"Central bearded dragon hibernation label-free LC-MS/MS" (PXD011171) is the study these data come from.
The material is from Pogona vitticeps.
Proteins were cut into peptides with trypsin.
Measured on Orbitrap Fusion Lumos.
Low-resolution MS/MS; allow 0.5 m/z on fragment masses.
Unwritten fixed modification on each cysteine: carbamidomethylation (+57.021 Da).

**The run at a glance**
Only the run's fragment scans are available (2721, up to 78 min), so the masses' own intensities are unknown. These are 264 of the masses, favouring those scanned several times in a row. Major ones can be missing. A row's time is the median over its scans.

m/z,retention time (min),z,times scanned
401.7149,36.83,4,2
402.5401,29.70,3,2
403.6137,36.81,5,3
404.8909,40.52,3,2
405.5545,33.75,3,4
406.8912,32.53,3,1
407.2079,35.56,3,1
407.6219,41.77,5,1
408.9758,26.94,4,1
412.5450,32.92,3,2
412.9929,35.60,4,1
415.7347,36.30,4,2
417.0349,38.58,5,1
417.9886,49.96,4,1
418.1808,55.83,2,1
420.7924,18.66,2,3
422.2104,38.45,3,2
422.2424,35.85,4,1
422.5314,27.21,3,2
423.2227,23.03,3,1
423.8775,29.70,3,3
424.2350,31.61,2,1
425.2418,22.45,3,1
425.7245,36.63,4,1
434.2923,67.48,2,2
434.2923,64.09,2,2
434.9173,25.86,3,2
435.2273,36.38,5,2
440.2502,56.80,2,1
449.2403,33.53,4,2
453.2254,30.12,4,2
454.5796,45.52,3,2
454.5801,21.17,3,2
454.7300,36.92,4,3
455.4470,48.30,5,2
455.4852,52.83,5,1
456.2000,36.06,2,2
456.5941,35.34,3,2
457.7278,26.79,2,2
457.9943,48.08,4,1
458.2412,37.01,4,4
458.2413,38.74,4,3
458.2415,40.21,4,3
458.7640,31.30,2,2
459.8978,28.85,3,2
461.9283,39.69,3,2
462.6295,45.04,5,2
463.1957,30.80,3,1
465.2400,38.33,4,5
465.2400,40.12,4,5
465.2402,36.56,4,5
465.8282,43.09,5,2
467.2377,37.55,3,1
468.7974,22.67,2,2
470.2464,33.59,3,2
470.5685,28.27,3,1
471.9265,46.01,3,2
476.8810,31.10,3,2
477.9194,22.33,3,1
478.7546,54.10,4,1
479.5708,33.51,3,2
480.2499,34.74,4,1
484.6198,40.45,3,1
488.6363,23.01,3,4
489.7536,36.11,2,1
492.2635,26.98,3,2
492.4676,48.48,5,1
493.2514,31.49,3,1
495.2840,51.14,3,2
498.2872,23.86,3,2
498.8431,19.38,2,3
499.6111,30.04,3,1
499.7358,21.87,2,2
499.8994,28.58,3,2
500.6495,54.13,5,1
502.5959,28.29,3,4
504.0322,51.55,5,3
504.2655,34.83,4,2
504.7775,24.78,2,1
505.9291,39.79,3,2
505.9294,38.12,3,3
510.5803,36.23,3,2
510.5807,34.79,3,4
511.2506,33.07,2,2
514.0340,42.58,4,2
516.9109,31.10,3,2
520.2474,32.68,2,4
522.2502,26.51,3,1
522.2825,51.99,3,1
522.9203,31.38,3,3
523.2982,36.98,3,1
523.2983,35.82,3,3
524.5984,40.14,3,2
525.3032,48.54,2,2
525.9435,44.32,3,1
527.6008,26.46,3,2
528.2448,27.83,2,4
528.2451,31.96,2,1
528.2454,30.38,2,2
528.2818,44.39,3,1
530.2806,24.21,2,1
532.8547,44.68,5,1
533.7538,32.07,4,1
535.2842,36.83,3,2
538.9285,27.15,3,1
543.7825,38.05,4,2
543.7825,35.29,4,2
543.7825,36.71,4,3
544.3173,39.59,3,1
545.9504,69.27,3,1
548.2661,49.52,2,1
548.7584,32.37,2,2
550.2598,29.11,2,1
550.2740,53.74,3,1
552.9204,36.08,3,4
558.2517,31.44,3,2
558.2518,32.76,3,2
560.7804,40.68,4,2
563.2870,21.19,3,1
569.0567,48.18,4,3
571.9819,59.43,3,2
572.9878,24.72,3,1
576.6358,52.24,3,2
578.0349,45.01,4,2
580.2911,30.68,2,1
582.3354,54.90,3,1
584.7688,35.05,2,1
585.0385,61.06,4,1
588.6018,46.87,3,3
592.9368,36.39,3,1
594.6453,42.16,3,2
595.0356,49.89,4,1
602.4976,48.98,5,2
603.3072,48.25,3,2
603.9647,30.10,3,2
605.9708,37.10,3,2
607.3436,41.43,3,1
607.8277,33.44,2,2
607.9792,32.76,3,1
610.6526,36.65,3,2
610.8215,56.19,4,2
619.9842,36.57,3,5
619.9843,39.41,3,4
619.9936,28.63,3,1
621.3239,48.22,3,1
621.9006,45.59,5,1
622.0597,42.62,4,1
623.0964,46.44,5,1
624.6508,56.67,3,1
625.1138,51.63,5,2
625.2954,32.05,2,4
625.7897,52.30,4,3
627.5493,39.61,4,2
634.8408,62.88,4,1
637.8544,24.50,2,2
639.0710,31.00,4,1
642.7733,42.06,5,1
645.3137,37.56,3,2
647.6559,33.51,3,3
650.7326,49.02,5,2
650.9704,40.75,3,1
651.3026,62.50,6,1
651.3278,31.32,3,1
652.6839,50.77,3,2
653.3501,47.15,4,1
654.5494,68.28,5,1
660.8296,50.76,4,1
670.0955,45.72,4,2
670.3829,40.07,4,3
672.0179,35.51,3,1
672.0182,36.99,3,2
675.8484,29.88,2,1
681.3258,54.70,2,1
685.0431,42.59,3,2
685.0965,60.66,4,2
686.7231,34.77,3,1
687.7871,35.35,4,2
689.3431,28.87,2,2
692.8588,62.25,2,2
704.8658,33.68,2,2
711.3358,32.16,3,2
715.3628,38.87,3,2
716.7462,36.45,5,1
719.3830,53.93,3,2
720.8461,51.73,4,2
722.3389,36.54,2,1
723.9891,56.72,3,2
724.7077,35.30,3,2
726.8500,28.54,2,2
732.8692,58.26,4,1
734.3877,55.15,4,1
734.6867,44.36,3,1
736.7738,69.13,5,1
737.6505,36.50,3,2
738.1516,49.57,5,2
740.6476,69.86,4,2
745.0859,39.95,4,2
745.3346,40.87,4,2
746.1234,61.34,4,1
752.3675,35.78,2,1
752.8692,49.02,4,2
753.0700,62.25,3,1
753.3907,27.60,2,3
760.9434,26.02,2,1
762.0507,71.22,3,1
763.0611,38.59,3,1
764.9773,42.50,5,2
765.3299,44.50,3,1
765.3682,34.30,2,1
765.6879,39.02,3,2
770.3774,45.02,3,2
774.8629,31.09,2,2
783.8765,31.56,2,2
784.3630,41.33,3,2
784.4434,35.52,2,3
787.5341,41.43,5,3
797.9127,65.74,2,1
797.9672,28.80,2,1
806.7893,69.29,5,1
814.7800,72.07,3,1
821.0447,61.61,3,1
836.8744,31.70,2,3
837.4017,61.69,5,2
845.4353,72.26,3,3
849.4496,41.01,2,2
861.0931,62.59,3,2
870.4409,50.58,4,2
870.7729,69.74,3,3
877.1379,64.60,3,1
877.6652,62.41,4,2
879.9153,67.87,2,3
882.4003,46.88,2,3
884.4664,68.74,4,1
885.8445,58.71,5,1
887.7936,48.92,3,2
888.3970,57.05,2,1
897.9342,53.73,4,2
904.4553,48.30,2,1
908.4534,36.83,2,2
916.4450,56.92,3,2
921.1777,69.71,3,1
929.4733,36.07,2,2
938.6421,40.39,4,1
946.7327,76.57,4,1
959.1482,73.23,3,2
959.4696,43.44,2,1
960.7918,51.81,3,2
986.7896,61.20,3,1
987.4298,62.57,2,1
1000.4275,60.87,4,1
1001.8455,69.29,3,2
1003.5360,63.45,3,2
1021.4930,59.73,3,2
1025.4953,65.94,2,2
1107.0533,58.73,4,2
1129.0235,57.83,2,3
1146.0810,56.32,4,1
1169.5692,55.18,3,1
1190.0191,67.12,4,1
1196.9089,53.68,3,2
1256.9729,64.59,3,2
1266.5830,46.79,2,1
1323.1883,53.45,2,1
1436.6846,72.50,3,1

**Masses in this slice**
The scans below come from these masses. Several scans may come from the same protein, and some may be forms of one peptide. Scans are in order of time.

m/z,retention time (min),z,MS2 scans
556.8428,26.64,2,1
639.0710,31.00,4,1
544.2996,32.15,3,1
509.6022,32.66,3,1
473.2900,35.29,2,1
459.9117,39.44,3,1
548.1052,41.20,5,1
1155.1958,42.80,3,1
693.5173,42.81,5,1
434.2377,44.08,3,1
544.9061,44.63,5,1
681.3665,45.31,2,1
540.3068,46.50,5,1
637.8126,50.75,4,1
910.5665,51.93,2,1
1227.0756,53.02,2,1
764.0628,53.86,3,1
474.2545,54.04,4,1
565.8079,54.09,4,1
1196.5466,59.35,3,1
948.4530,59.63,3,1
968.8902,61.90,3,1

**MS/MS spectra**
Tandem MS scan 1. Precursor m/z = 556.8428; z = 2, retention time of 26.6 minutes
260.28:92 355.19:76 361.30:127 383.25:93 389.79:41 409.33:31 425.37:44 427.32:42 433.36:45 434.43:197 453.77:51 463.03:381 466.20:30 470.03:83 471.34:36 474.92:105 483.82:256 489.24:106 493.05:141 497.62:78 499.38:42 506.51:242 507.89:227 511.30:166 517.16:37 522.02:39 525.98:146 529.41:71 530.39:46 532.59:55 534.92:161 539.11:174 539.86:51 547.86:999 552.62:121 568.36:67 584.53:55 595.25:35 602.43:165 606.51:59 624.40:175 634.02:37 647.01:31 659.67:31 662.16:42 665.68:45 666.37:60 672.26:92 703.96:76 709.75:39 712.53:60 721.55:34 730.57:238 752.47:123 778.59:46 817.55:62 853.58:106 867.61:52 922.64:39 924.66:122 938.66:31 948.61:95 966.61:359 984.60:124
Sequences that fit:
1) TSGHKIKTLK	secure
Protein: Triadin (TRDN, A0ABM5G6J2)
Labelled peaks:
- y2, 260.28
- y3, 361.30
- y4, 489.24
- y5, 602.43
- y6, 730.57
- y7, 867.61
- y7²⁺, 434.43
- y8, 924.66
- y8²⁺, 463.03
- y9²⁺, 506.51
- b4, 383.25
- b5, 511.30
- b6, 624.40
- b7, 752.47
- b8, 853.58
- b9, 966.61
- b9²⁺, 483.82
- y4-H2O, 471.34
- y5-H2O, 584.53
- y6-H2O, 712.53
- b9-H2O, 948.61
- a4, 355.19
- a9, 938.66
- precursor-H2O²⁺, 547.86

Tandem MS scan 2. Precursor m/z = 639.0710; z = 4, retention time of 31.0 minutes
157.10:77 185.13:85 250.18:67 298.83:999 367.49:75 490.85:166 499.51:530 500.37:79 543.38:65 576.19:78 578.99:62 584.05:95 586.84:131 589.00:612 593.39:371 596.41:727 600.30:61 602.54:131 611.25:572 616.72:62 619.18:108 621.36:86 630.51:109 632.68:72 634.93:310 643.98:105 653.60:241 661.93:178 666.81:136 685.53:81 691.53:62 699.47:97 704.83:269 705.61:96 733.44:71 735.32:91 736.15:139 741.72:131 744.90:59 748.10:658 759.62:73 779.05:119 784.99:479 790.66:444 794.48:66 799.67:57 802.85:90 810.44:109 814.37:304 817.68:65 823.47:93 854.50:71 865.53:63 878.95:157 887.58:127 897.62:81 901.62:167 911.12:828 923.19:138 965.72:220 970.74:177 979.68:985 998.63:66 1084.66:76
Sequences that fit:
1) LAQEEEQKKHCSSPPAHPPGVAR	secure
Protein: Ankyrin repeat domain-containing protein 2 (ANKRD2, A0A6J0V636)
Labelled peaks:
- y5, 499.51
- y5²⁺, 250.18
- y6, 596.41
- y6²⁺, 298.83
- y7, 733.44
- y7²⁺, 367.49
- y9, 901.62
- y10, 998.63
- y12²⁺, 586.84
- y13²⁺, 666.81
- y15²⁺, 799.67
- y16³⁺, 576.19
- y18³⁺, 661.93
- y19³⁺, 704.83
- y20³⁺, 748.10
- y22³⁺, 814.37
- b2, 185.13
- b9, 1084.66
- b10²⁺, 611.25
- b11²⁺, 691.53
- b16²⁺, 911.12
- b17²⁺, 979.68
- b17³⁺, 653.60
- y16-H2O²⁺, 854.50
- b7-H2O, 810.44
- b17-H2O²⁺, 970.74
- b12²⁺ or y14²⁺, 735.32
- y21³⁺ or y15-H2O²⁺, 790.66
- precursor-H2O⁴⁺, 634.93
- y5+i, 500.37

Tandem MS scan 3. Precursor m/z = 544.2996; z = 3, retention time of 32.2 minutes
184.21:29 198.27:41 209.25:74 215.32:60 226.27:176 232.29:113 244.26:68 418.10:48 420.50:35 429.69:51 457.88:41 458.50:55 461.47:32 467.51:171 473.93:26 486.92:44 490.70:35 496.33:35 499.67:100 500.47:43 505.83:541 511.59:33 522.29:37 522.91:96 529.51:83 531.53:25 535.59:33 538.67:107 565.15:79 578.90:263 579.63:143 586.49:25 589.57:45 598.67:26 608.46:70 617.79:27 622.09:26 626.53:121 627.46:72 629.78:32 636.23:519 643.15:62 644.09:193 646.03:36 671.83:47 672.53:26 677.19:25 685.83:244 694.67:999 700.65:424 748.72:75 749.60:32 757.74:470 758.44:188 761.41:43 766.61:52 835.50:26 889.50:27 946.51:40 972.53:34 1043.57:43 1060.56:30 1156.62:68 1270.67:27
Sequences that fit:
1) DKPLCKKHAHAINV	secure
Protein: LIM domain-binding protein 3 isoform X1 (LDB3, A0A6J0ULN4)
Labelled peaks:
- y2, 232.29
- y7, 761.41
- y8, 889.50
- y10²⁺, 589.57
- y11²⁺, 646.03
- y12²⁺, 694.67
- y13²⁺, 758.44
- b2, 244.26
- b10²⁺, 608.46
- b11²⁺, 644.09
- b12²⁺, 700.65
- b12³⁺, 467.51
- b13²⁺, 757.74
- b2-H2O, 226.27
- b9-H2O, 1060.56
- y12-NH3²⁺ or y12-H2O²⁺, 685.83
- precursor-H2O³⁺, 538.67

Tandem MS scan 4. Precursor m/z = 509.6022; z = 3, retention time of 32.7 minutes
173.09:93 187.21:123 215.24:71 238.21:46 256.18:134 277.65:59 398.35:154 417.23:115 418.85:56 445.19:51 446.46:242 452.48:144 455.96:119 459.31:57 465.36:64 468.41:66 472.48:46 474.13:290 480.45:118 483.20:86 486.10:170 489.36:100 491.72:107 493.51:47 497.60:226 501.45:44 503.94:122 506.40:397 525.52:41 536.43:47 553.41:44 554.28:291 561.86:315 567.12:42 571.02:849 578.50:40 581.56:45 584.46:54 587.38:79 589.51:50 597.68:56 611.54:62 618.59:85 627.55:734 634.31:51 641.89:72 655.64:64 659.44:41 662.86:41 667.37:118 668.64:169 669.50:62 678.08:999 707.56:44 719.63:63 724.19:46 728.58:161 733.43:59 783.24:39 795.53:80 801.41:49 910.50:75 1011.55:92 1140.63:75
Sequences that fit:
1) ATTLETDKIHQNR	secure
Protein: Muscle-restricted coiled-coil protein (CAVIN4, A0A6J0TWU3)
Labelled peaks:
- y3, 417.23
- y4, 554.28
- y4²⁺, 277.65
- y5, 667.37
- y6, 795.53
- y6²⁺, 398.35
- y7, 910.50
- y7²⁺, 455.96
- y8, 1011.55
- y8²⁺, 506.40
- y9, 1140.63
- y9²⁺, 571.02
- y10²⁺, 627.55
- y11²⁺, 678.08
- y11³⁺, 452.48
- y12²⁺, 728.58
- y12³⁺, 486.10
- b2, 173.09
- y9-H2O²⁺, 561.86
- b3-H2O, 256.18
- precursor-H2O³⁺, 503.94

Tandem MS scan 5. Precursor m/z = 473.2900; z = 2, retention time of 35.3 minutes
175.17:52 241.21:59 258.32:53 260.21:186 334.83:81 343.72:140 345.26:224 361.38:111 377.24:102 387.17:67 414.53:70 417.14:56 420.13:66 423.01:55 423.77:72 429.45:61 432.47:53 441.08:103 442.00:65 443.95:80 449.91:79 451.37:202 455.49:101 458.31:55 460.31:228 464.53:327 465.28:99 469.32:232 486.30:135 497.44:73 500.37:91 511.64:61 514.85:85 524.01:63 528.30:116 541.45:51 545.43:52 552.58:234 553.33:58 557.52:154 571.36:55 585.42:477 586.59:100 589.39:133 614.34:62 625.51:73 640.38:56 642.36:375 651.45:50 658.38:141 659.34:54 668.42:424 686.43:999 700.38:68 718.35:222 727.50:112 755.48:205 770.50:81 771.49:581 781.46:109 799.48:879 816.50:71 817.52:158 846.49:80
Sequences that fit:
1) TREVVTLK	probable
Protein: LOW QUALITY PROTEIN: myosin-7B (MYH7B, A0ABM5G4M9)
Labelled peaks:
- y2, 260.21
- y3, 361.38
- y4, 460.31
- b2, 258.32
- b3, 387.17
- b4, 486.30
- b5, 585.42
- b6, 686.43
- b6²⁺, 343.72
- b7, 799.48
- y5-H2O, 541.45
- b2-NH3, 241.21
- b4-NH3, 469.32
- b6-H2O, 668.42
- b7-H2O, 781.46
- a4, 458.31
- a6, 658.38
- precursor-H2O²⁺, 464.53
- b5+i, 586.59

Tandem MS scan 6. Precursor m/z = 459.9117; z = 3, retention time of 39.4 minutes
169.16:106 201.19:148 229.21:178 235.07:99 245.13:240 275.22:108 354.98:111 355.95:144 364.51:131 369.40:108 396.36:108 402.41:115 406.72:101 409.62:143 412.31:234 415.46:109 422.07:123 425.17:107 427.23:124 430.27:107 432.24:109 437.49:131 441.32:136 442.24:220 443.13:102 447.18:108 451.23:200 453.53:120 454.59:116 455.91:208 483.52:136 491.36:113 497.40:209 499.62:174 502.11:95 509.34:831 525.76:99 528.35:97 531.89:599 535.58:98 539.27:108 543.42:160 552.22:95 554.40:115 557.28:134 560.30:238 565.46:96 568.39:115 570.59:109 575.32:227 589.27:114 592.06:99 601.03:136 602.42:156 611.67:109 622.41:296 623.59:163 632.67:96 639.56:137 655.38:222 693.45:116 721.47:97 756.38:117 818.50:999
Sequences that fit:
1) IDSPM(ox)PVIPHQK	secure
Protein: LIM domain-binding protein 3 isoform X1 (LDB3, A0A6J0ULN4)
Labelled peaks:
- y2, 275.22
- y3, 412.31
- y4, 509.34
- y5, 622.41
- y6, 721.47
- y7, 818.50
- y8²⁺, 483.52
- y9²⁺, 531.89
- y10²⁺, 575.32
- b2, 229.21
- b5, 560.30
- b7, 756.38
- y4-H2O, 491.36
- a2, 201.19

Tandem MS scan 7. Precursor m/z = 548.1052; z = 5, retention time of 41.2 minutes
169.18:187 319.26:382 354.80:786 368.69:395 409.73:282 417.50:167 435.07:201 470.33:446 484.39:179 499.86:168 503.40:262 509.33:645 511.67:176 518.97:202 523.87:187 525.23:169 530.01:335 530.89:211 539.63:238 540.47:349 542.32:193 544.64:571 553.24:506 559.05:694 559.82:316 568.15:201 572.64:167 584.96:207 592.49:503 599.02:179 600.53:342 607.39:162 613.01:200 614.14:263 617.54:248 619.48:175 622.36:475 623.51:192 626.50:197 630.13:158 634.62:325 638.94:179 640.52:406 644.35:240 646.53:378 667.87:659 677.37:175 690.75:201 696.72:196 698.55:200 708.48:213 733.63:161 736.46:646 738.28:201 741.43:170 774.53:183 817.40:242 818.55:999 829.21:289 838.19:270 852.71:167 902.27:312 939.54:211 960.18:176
Relative to scan 6, this peptide measures about 1358.78 Da heavier. Shared peaks include that scan's y4, y5 and y7.
Sequences that fit:
1) SKRPAPVPTATPRIDSPM(ox)PVIPHQK	secure
Protein: LIM domain-binding protein 3 isoform X1 (LDB3, A0A6J0ULN4)
Labelled peaks:
- y4, 509.33
- y5, 622.36
- y7, 818.55
- y16²⁺, 902.27
- y18³⁺, 667.87
- b5, 540.47
- b6²⁺, 319.26
- b7, 736.46
- b7²⁺, 368.69
- b8²⁺, 417.50
- b10²⁺, 503.40
- b15³⁺, 530.01
- b16²⁺, 838.19
- b16³⁺, 559.05
- b18²⁺, 960.18
- b18³⁺, 640.52
- a7, 708.48
- y5+i, 623.51

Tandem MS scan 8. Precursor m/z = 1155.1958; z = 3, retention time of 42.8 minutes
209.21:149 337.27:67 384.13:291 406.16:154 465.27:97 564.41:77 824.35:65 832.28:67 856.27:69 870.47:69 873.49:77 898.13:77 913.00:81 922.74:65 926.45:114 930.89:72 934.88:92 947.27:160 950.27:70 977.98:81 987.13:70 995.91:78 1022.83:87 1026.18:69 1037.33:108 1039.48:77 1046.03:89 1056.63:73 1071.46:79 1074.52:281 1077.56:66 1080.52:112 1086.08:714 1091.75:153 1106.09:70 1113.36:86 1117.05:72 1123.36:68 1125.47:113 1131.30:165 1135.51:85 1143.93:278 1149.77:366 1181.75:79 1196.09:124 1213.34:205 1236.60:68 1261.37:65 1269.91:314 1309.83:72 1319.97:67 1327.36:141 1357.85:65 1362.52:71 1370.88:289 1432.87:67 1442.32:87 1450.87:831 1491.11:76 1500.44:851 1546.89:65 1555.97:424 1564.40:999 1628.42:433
Sequences that fit:
1) AHKQVCSDINECESGRGTTCVPNSICINTR	probable
Protein: Cartilage oligomeric matrix protein isoform X1 (COMP, A0A6J0SSA3)
Labelled peaks:
- y9, 1074.52
- y17²⁺, 947.27
- y19²⁺, 1091.75
- y21²⁺, 1213.34
- y22²⁺, 1269.91
- y23²⁺, 1327.36
- y24²⁺, 1370.88
- y25²⁺, 1450.87
- y26²⁺, 1500.44
- y27²⁺, 1564.40
- y28²⁺, 1628.42
- y28³⁺, 1086.08
- b2, 209.21
- b3, 337.27
- b4, 465.27
- b5, 564.41
- b7²⁺, 406.16
- b8, 926.45
- b9, 1039.48
- b25³⁺, 934.88
- y9-H2O, 1056.63
- y27-H2O³⁺, 1037.33
- b10-H2O, 1135.51
- a10, 1125.47

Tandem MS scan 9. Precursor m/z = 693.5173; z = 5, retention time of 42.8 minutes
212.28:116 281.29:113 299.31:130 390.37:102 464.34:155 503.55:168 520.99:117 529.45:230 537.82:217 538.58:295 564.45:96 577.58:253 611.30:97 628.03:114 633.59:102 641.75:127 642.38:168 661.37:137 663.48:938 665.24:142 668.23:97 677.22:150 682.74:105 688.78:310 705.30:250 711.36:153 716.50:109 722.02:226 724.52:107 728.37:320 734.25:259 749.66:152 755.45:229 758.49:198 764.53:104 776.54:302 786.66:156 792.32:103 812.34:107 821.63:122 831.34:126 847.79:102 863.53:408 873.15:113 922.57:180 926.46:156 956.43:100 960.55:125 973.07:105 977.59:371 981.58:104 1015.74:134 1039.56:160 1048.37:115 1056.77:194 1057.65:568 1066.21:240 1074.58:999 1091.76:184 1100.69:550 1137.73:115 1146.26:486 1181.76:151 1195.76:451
Same neutral mass as scan 8, at another charge and at about the same time. Recurring here: scan 8's b5, b8, b9, y9 and y19²⁺.
Sequences that fit:
1) AHKQVCSDINECESGRGTTCVPNSICINTR	secure
Protein: Cartilage oligomeric matrix protein isoform X1 (COMP, A0A6J0SSA3)
Labelled peaks:
- y3, 390.37
- y5, 663.48
- y6, 776.54
- y7, 863.53
- y8, 977.59
- y9, 1074.58
- y9²⁺, 537.82
- y19²⁺, 1091.76
- y19³⁺, 728.37
- b5, 564.45
- b6, 724.52
- b8, 926.46
- b9, 1039.56
- b10²⁺, 577.58
- b12²⁺, 722.02
- b13²⁺, 786.66
- b18²⁺, 1015.74
- b19²⁺, 1066.21
- b20²⁺, 1146.26
- b21²⁺, 1195.76
- y6-H2O, 758.49
- y8-NH3, 960.55

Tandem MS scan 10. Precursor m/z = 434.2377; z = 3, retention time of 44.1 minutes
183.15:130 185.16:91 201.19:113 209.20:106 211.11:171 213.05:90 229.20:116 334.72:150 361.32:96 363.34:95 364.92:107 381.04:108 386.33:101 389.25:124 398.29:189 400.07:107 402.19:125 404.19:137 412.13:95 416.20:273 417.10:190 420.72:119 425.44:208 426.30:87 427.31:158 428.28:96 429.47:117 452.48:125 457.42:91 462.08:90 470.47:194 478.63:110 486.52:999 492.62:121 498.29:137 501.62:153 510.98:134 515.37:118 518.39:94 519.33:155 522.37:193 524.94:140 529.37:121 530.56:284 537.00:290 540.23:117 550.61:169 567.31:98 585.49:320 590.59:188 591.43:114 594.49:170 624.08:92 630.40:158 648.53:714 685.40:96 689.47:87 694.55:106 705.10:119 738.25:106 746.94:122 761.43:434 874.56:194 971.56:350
Sequences that fit:
1) IDTPLLEDEKK	secure
Protein: Ankyrin repeat domain-containing protein 2 (ANKRD2, A0A6J0V636)
Labelled peaks:
- y3, 404.19
- y4, 519.33
- y5, 648.53
- y6, 761.43
- y7, 874.56
- y8, 971.56
- y8²⁺, 486.52
- y9²⁺, 537.00
- y10²⁺, 594.49
- b2, 229.20
- b4, 427.31
- y3-H2O, 386.33
- y10-H2O²⁺, 585.49
- b5-H2O, 522.37
- a2, 201.19

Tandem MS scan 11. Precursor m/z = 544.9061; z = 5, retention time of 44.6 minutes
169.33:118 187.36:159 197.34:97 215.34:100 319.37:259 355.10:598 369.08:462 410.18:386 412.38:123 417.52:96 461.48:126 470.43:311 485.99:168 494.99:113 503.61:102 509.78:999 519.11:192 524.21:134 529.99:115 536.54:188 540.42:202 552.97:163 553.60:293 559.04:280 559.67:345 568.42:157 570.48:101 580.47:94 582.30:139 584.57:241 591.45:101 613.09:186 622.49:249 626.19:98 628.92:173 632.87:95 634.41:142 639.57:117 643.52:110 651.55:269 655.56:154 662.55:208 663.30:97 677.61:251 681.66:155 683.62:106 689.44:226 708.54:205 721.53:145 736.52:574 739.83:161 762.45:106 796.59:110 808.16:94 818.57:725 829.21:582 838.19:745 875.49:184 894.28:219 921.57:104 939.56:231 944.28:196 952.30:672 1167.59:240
Against scan 7, the neutral mass is about 16.00 Da lighter. Shared peaks include that scan's b6²⁺, b7, b7²⁺, b8²⁺, b10²⁺, b16²⁺, y5 and y7. Moved by the same mass, divided by the ion's charge: that scan's b18²⁺ to 952.30, y16²⁺ to 894.28.
Sequences that fit:
1) SKRPAPVPTATPRIDSPMPVIPHQK	secure
Protein: LIM domain-binding protein 3 isoform X1 (LDB3, A0A6J0ULN4)
Labelled peaks:
- y3, 412.38
- y5, 622.49
- y6, 721.53
- y7, 818.57
- y12²⁺, 681.66
- y14²⁺, 808.16
- y16²⁺, 894.28
- b5, 540.42
- b6²⁺, 319.37
- b7, 736.52
- b7²⁺, 369.08
- b8²⁺, 417.52
- b10²⁺, 503.61
- b16²⁺, 838.19
- b18²⁺, 952.30
- b16-H2O²⁺, 829.21
- a7, 708.54

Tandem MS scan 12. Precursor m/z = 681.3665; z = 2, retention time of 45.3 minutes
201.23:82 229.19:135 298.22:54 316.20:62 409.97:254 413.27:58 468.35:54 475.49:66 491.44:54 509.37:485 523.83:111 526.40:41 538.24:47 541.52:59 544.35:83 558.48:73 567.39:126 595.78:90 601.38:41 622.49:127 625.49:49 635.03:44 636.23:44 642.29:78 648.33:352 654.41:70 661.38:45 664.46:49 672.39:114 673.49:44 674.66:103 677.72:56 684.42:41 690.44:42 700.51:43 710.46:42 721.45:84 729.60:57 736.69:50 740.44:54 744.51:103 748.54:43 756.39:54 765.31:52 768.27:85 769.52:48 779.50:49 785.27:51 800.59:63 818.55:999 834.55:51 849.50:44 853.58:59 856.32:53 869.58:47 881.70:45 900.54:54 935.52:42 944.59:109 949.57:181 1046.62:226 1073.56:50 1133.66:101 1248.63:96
Against scan 6, this peptide measures about 15.99 Da lighter. Recurring here: that scan's b2, y4, y5, y6 and y7. Moved by the same mass, divided by the ion's charge: scan 6's b5 to 544.35, b7 to 740.44, y8²⁺ to 475.49, y9²⁺ to 523.83, y10²⁺ to 567.39.
Sequences that fit:
1) IDSPMPVIPHQK	secure
Protein: LIM domain-binding protein 3 isoform X1 (LDB3, A0A6J0ULN4)
Labelled peaks:
- y4, 509.37
- y5, 622.49
- y6, 721.45
- y7, 818.55
- y7²⁺, 409.97
- y8, 949.57
- y8²⁺, 475.49
- y9, 1046.62
- y9²⁺, 523.83
- y10, 1133.66
- y10²⁺, 567.39
- y11, 1248.63
- b2, 229.19
- b3, 316.20
- b4, 413.27
- b5, 544.35
- b7, 740.44
- b8, 853.58
- b3-H2O, 298.22
- b5-H2O, 526.40
- a2, 201.23
- precursor-H2O²⁺, 672.39

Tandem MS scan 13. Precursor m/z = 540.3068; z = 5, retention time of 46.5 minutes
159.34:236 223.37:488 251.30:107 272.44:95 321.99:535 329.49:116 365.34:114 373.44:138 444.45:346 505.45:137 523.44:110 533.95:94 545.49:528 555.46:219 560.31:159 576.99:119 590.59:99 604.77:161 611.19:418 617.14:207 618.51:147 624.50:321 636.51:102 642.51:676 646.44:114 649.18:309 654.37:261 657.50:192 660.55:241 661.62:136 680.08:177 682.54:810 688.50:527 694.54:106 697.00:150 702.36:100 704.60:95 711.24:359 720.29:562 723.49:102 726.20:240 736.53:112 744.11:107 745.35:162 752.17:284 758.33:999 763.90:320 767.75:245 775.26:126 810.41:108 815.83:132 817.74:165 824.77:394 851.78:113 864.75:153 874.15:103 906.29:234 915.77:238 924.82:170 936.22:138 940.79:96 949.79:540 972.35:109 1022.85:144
Sequences that fit:
1) SASYNLTLTLQKSKRPAPVPTATPR	secure
Protein: LIM domain-binding protein 3 isoform X1 (LDB3, A0A6J0ULN4)
Labelled peaks:
- y2, 272.44
- y3, 373.44
- y4, 444.45
- y5, 545.49
- y6, 642.51
- y6²⁺, 321.99
- y15²⁺, 817.74
- y16²⁺, 874.15
- y17²⁺, 924.82
- y17³⁺, 617.14
- y19³⁺, 688.50
- y20³⁺, 726.20
- y21³⁺, 763.90
- b2, 159.34
- b5, 523.44
- b6, 636.51
- b13²⁺, 704.60
- y7-H2O, 723.49
- b5-H2O, 505.45
- b6-H2O, 618.51

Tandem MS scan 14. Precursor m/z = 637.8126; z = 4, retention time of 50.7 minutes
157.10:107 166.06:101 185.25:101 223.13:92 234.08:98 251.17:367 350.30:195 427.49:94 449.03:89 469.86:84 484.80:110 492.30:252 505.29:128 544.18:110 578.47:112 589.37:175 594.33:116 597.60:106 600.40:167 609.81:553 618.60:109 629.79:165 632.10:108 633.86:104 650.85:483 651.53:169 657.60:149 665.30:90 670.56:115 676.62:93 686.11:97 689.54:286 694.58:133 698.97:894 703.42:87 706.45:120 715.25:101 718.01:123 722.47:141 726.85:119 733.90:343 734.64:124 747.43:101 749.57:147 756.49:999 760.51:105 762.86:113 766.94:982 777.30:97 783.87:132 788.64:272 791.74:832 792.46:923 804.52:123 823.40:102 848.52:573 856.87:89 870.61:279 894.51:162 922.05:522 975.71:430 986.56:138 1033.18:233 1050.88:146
Sequences that fit:
1) LHVVEKFLADGGSPDTCDEFRR	secure
Protein: Ankyrin repeat domain-containing protein 2 (ANKRD2, A0A6J0V636)
Labelled peaks:
- y5, 722.47
- y7²⁺, 492.30
- y11²⁺, 670.56
- y12²⁺, 698.97
- y13²⁺, 756.49
- y14²⁺, 791.74
- y15²⁺, 848.52
- y16²⁺, 922.05
- y18²⁺, 1050.88
- y19³⁺, 733.90
- y20³⁺, 766.94
- b2, 251.17
- b3, 350.30
- b5, 578.47
- b6, 706.45
- b7²⁺, 427.49
- b12²⁺, 633.86
- b17³⁺, 609.81
- a2, 223.13

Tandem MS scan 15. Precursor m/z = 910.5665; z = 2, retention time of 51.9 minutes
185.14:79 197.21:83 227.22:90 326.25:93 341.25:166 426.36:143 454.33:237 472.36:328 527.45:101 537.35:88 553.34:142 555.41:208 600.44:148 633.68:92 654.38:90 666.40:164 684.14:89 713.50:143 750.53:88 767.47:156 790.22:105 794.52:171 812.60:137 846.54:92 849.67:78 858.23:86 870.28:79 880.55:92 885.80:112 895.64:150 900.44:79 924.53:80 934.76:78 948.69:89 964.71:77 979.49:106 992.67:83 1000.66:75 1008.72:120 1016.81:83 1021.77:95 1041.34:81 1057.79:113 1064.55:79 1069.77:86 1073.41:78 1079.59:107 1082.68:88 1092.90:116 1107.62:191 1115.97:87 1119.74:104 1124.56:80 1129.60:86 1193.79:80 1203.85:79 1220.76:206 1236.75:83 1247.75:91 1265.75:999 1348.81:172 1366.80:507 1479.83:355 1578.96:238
Sequences that fit:
1) KIVITPENIVLKPEVK	secure
Protein: Muscle-restricted coiled-coil protein (CAVIN4, A0A6J0TWU3)
Labelled peaks:
- y4, 472.36
- y5, 600.44
- y6, 713.50
- y7, 812.60
- y11, 1265.75
- y11²⁺, 633.68
- y12, 1366.80
- y12²⁺, 684.14
- y13, 1479.83
- y14, 1578.96
- y14²⁺, 790.22
- y15²⁺, 846.54
- b3, 341.25
- b4, 454.33
- b5, 555.41
- b8, 895.64
- b9, 1008.72
- b10, 1107.62
- b11, 1220.76
- y7-H2O, 794.52
- y11-H2O, 1247.75
- b5-H2O, 537.35
- b11-NH3, 1203.85
- a4, 426.36
- a5, 527.45
- b12 or y12-H2O, 1348.81

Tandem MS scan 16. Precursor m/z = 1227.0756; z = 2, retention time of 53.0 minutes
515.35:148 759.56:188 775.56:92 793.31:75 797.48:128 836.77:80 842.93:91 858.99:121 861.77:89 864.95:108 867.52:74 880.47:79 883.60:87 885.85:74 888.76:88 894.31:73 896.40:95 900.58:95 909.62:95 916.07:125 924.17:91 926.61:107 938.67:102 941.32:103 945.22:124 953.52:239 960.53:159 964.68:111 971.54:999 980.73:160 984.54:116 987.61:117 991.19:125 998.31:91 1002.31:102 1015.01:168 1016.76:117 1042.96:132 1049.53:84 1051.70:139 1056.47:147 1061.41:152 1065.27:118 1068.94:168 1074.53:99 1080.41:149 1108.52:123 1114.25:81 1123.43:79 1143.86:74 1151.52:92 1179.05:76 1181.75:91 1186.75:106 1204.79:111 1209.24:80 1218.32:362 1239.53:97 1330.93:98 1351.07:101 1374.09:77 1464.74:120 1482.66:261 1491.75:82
Sequences that fit:
1) ILAQMTGTEYMQDPDEDALRR	probable
Protein: LIM domain-binding protein 3 isoform X1 (LDB3, A0A6J0ULN4)
Labelled peaks:
- y4, 515.35
- y8, 971.54
- b10, 1108.52
- b11, 1239.53
- b13, 1482.66
- y8-H2O, 953.52
- b13-H2O, 1464.74
- precursor-H2O²⁺, 1218.32

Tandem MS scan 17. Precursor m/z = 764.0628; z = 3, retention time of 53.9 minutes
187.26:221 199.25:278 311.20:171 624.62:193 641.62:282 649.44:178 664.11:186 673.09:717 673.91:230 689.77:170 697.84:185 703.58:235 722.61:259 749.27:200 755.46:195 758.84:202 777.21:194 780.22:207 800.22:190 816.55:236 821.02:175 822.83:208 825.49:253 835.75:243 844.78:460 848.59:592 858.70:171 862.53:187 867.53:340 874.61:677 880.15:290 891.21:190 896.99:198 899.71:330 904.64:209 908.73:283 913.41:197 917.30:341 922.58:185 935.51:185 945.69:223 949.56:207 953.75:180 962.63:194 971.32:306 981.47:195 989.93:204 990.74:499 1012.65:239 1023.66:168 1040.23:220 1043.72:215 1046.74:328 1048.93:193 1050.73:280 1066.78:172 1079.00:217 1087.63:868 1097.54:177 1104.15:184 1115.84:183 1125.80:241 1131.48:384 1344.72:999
Sequences that fit:
1) VVIYQEDVPCPSSLSVVKDR	secure
Protein: Muscle-restricted coiled-coil protein (CAVIN4, A0A6J0TWU3)
Labelled peaks:
- y6, 703.58
- y7, 816.55
- y9, 990.74
- y10, 1087.63
- y11²⁺, 624.62
- y12, 1344.72
- y12²⁺, 673.09
- y13²⁺, 722.61
- y14²⁺, 780.22
- y15²⁺, 844.78
- y16²⁺, 908.73
- y17²⁺, 989.93
- y18²⁺, 1046.74
- b2, 199.25
- b9, 1043.72
- y12-H2O²⁺, 664.11
- y16-H2O²⁺, 899.71

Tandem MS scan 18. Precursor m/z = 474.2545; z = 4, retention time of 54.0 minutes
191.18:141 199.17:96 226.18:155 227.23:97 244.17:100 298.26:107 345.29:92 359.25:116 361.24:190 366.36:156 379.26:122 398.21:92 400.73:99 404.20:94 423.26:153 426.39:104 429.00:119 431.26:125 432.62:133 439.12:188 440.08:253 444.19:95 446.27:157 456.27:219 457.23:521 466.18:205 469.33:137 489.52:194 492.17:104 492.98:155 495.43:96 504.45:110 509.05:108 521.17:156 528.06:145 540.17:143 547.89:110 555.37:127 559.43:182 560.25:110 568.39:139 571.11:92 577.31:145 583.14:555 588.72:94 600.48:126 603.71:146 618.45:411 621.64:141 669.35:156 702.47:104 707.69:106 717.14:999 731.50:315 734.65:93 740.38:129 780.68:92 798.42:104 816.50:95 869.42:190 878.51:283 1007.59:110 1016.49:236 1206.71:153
Sequences that fit:
1) FADKPEAGAEFIEKTLK	secure
Protein: 3-hydroxyacyl-CoA dehydrogenase (HADH, A0A6J0TYF5)
Labelled peaks:
- y3, 361.24
- y4, 489.52
- y5, 618.45
- y6, 731.50
- y6²⁺, 366.36
- y7, 878.51
- y8, 1007.59
- y8²⁺, 504.45
- y10²⁺, 568.39
- y11, 1206.71
- y12³⁺, 446.27
- y13²⁺, 717.14
- y16³⁺, 583.14
- b8, 816.50
- b10, 1016.49
- b10²⁺, 509.05
- b8-H2O, 798.42
- b9-H2O, 869.42
- a2, 191.18
- b9²⁺ or b4-H2O, 444.19

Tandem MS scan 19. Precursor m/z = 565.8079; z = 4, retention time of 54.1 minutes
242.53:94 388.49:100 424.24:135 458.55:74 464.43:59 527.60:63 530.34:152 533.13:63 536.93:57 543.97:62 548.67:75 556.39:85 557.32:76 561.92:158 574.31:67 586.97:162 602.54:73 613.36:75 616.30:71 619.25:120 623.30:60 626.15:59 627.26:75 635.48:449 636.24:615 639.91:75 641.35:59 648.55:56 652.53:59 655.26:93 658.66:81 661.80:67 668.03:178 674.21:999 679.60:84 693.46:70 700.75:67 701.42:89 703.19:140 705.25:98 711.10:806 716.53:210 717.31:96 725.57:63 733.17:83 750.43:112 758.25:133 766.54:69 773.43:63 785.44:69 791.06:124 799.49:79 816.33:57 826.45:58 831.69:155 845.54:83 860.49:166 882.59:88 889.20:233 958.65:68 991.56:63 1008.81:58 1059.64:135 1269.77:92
Sequences that fit:
1) LQGGKDFNMPLTISRITPGSK	secure
Protein: LIM domain-binding protein 3 isoform X1 (LDB3, A0A6J0ULN4)
Labelled peaks:
- y4, 388.49
- y6, 602.54
- y8, 845.54
- y9, 958.65
- y10, 1059.64
- y10²⁺, 530.34
- y11²⁺, 586.97
- y12, 1269.77
- y12²⁺, 635.48
- y12³⁺, 424.24
- y15²⁺, 831.69
- y16²⁺, 889.20
- y20³⁺, 716.53
- b8, 860.49
- b9, 991.56
- y14²⁺ or y7, 758.25

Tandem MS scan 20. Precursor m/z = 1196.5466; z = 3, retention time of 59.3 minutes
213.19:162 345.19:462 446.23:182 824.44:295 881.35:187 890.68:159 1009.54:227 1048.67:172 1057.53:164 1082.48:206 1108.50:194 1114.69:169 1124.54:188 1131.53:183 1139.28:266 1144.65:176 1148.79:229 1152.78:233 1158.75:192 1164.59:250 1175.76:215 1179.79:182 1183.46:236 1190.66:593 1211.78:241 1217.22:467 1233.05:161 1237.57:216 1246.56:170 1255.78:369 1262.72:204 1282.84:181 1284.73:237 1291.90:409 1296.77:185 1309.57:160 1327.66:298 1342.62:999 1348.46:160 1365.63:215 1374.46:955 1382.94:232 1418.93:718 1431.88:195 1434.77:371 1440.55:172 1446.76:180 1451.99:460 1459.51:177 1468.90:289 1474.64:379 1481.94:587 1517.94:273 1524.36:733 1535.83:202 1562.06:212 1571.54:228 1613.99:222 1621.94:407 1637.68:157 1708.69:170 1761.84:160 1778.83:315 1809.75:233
Sequences that fit: not identified

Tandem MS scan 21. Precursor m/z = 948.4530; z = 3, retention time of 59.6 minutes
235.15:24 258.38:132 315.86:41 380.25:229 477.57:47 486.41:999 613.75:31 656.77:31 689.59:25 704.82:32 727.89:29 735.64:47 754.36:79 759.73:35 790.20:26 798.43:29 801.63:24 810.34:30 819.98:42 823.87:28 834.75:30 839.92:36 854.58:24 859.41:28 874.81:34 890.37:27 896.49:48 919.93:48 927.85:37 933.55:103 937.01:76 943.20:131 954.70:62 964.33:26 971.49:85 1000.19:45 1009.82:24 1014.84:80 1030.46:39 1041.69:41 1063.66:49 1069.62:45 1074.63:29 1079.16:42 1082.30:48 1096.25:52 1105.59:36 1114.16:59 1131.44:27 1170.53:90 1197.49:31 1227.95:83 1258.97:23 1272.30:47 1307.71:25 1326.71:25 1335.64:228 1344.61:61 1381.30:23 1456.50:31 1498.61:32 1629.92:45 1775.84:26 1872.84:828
Compared with scan 16, the neutral mass is about 390.20 Da heavier. Shared peaks include that scan's y8. Shifted by that mass: scan 16's b10 to 1498.61 (b13 here), b11 to 1629.92 (b14 here), b13 to 1872.84 (b16 here).
Sequences that fit:
1) SFRILAQMTGTEYMQDPDEDALRR	secure
Protein: LIM domain-binding protein 3 isoform X1 (LDB3, A0A6J0ULN4)
Labelled peaks:
- y4²⁺, 258.38
- y5²⁺, 315.86
- y6²⁺, 380.25
- y8, 971.49
- y17²⁺, 1014.84
- y19²⁺, 1114.16
- y20²⁺, 1170.53
- b2, 235.15
- b10, 1105.59
- b12, 1335.64
- b13, 1498.61
- b14, 1629.92
- b16, 1872.84
- b16²⁺, 937.01
- y10-NH3, 1197.49
- b7-H2O, 798.43
- b9-H2O, 1030.46
- y8²⁺ or b4-H2O, 486.41

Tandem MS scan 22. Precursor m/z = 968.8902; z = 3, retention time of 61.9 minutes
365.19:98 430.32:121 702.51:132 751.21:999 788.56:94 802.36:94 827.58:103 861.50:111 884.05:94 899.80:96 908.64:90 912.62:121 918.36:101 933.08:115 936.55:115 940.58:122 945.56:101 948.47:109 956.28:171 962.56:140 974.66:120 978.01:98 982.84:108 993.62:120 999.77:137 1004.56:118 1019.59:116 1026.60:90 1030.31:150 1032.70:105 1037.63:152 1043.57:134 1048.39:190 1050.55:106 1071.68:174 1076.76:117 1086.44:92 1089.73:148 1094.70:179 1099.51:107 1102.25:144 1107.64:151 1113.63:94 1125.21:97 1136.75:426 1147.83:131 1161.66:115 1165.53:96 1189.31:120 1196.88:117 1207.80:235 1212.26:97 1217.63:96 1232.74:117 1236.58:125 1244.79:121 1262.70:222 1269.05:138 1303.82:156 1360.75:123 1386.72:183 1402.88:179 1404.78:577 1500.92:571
Sequences that fit:
1) AAPAGPPSKSVSGPVTPPVAPVLNLVAPVSK	probable
Protein: Nascent polypeptide-associated complex subunit alpha isoform X1 (NACA, A0A6J0SYT9)
Labelled peaks:
- y4, 430.32
- y8, 827.58
- y9, 940.58
- y11, 1136.75
- y12, 1207.80
- y14²⁺, 702.51
- y15, 1500.92
- y15²⁺, 751.21
- y18²⁺, 899.80
- b12, 1050.55
- b13, 1107.64
- b15, 1303.82
- b16, 1404.78
- b11-H2O or y30³⁺, 945.56

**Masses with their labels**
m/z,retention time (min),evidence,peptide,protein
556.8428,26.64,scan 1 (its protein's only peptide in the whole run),TSGHKIKTLK,TRDN (rests on one peptide)
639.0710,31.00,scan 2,LAQEEEQKKHCSSPPAHPPGVAR,ANKRD2
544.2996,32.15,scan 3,DKPLCKKHAHAINV,LDB3
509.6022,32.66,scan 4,ATTLETDKIHQNR,CAVIN4
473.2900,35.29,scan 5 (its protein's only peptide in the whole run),TREVVTLK,MYH7B (rests on one peptide)
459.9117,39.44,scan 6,IDSPM(ox)PVIPHQK,LDB3
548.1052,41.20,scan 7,SKRPAPVPTATPRIDSPM(ox)PVIPHQK,LDB3
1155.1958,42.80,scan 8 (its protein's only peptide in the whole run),AHKQVCSDINECESGRGTTCVPNSICINTR,COMP (rests on one peptide)
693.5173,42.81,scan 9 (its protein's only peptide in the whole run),AHKQVCSDINECESGRGTTCVPNSICINTR,COMP (rests on one peptide)
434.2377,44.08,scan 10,IDTPLLEDEKK,ANKRD2
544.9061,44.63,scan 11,SKRPAPVPTATPRIDSPMPVIPHQK,LDB3
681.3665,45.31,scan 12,IDSPMPVIPHQK,LDB3
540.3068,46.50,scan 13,SASYNLTLTLQKSKRPAPVPTATPR,LDB3
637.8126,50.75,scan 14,LHVVEKFLADGGSPDTCDEFRR,ANKRD2
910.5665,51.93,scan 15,KIVITPENIVLKPEVK,CAVIN4
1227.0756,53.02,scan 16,ILAQMTGTEYMQDPDEDALRR,LDB3
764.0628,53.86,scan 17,VVIYQEDVPCPSSLSVVKDR,CAVIN4
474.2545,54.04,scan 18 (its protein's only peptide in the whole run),FADKPEAGAEFIEKTLK,HADH (rests on one peptide)
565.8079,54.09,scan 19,LQGGKDFNMPLTISRITPGSK,LDB3
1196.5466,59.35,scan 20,not assigned,-
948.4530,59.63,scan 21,SFRILAQMTGTEYMQDPDEDALRR,LDB3
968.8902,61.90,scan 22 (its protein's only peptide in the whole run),AAPAGPPSKSVSGPVTPPVAPVLNLVAPVSK,NACA (rests on one peptide)

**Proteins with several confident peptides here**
- Scans 2, 10 and 14: 3 peptides of Ankyrin repeat domain-containing protein 2 (ANKRD2, A0A6J0V636). These scans cover residues 18-51 and 129-150 of its 311 residues.
- Scans 3, 6, 7, 11, 12, 13, 16, 19 and 21: 7 peptides of LIM domain-binding protein 3 isoform X1 (LDB3, A0A6J0ULN4). These scans cover residues 17-37, 71-107, 287-310 and 782-795 of its 795 residues.
- Scans 4, 15 and 17: 3 peptides of Muscle-restricted coiled-coil protein (CAVIN4, A0A6J0TWU3). These scans cover residues 5-17, 133-152 and 323-338 of its 366 residues.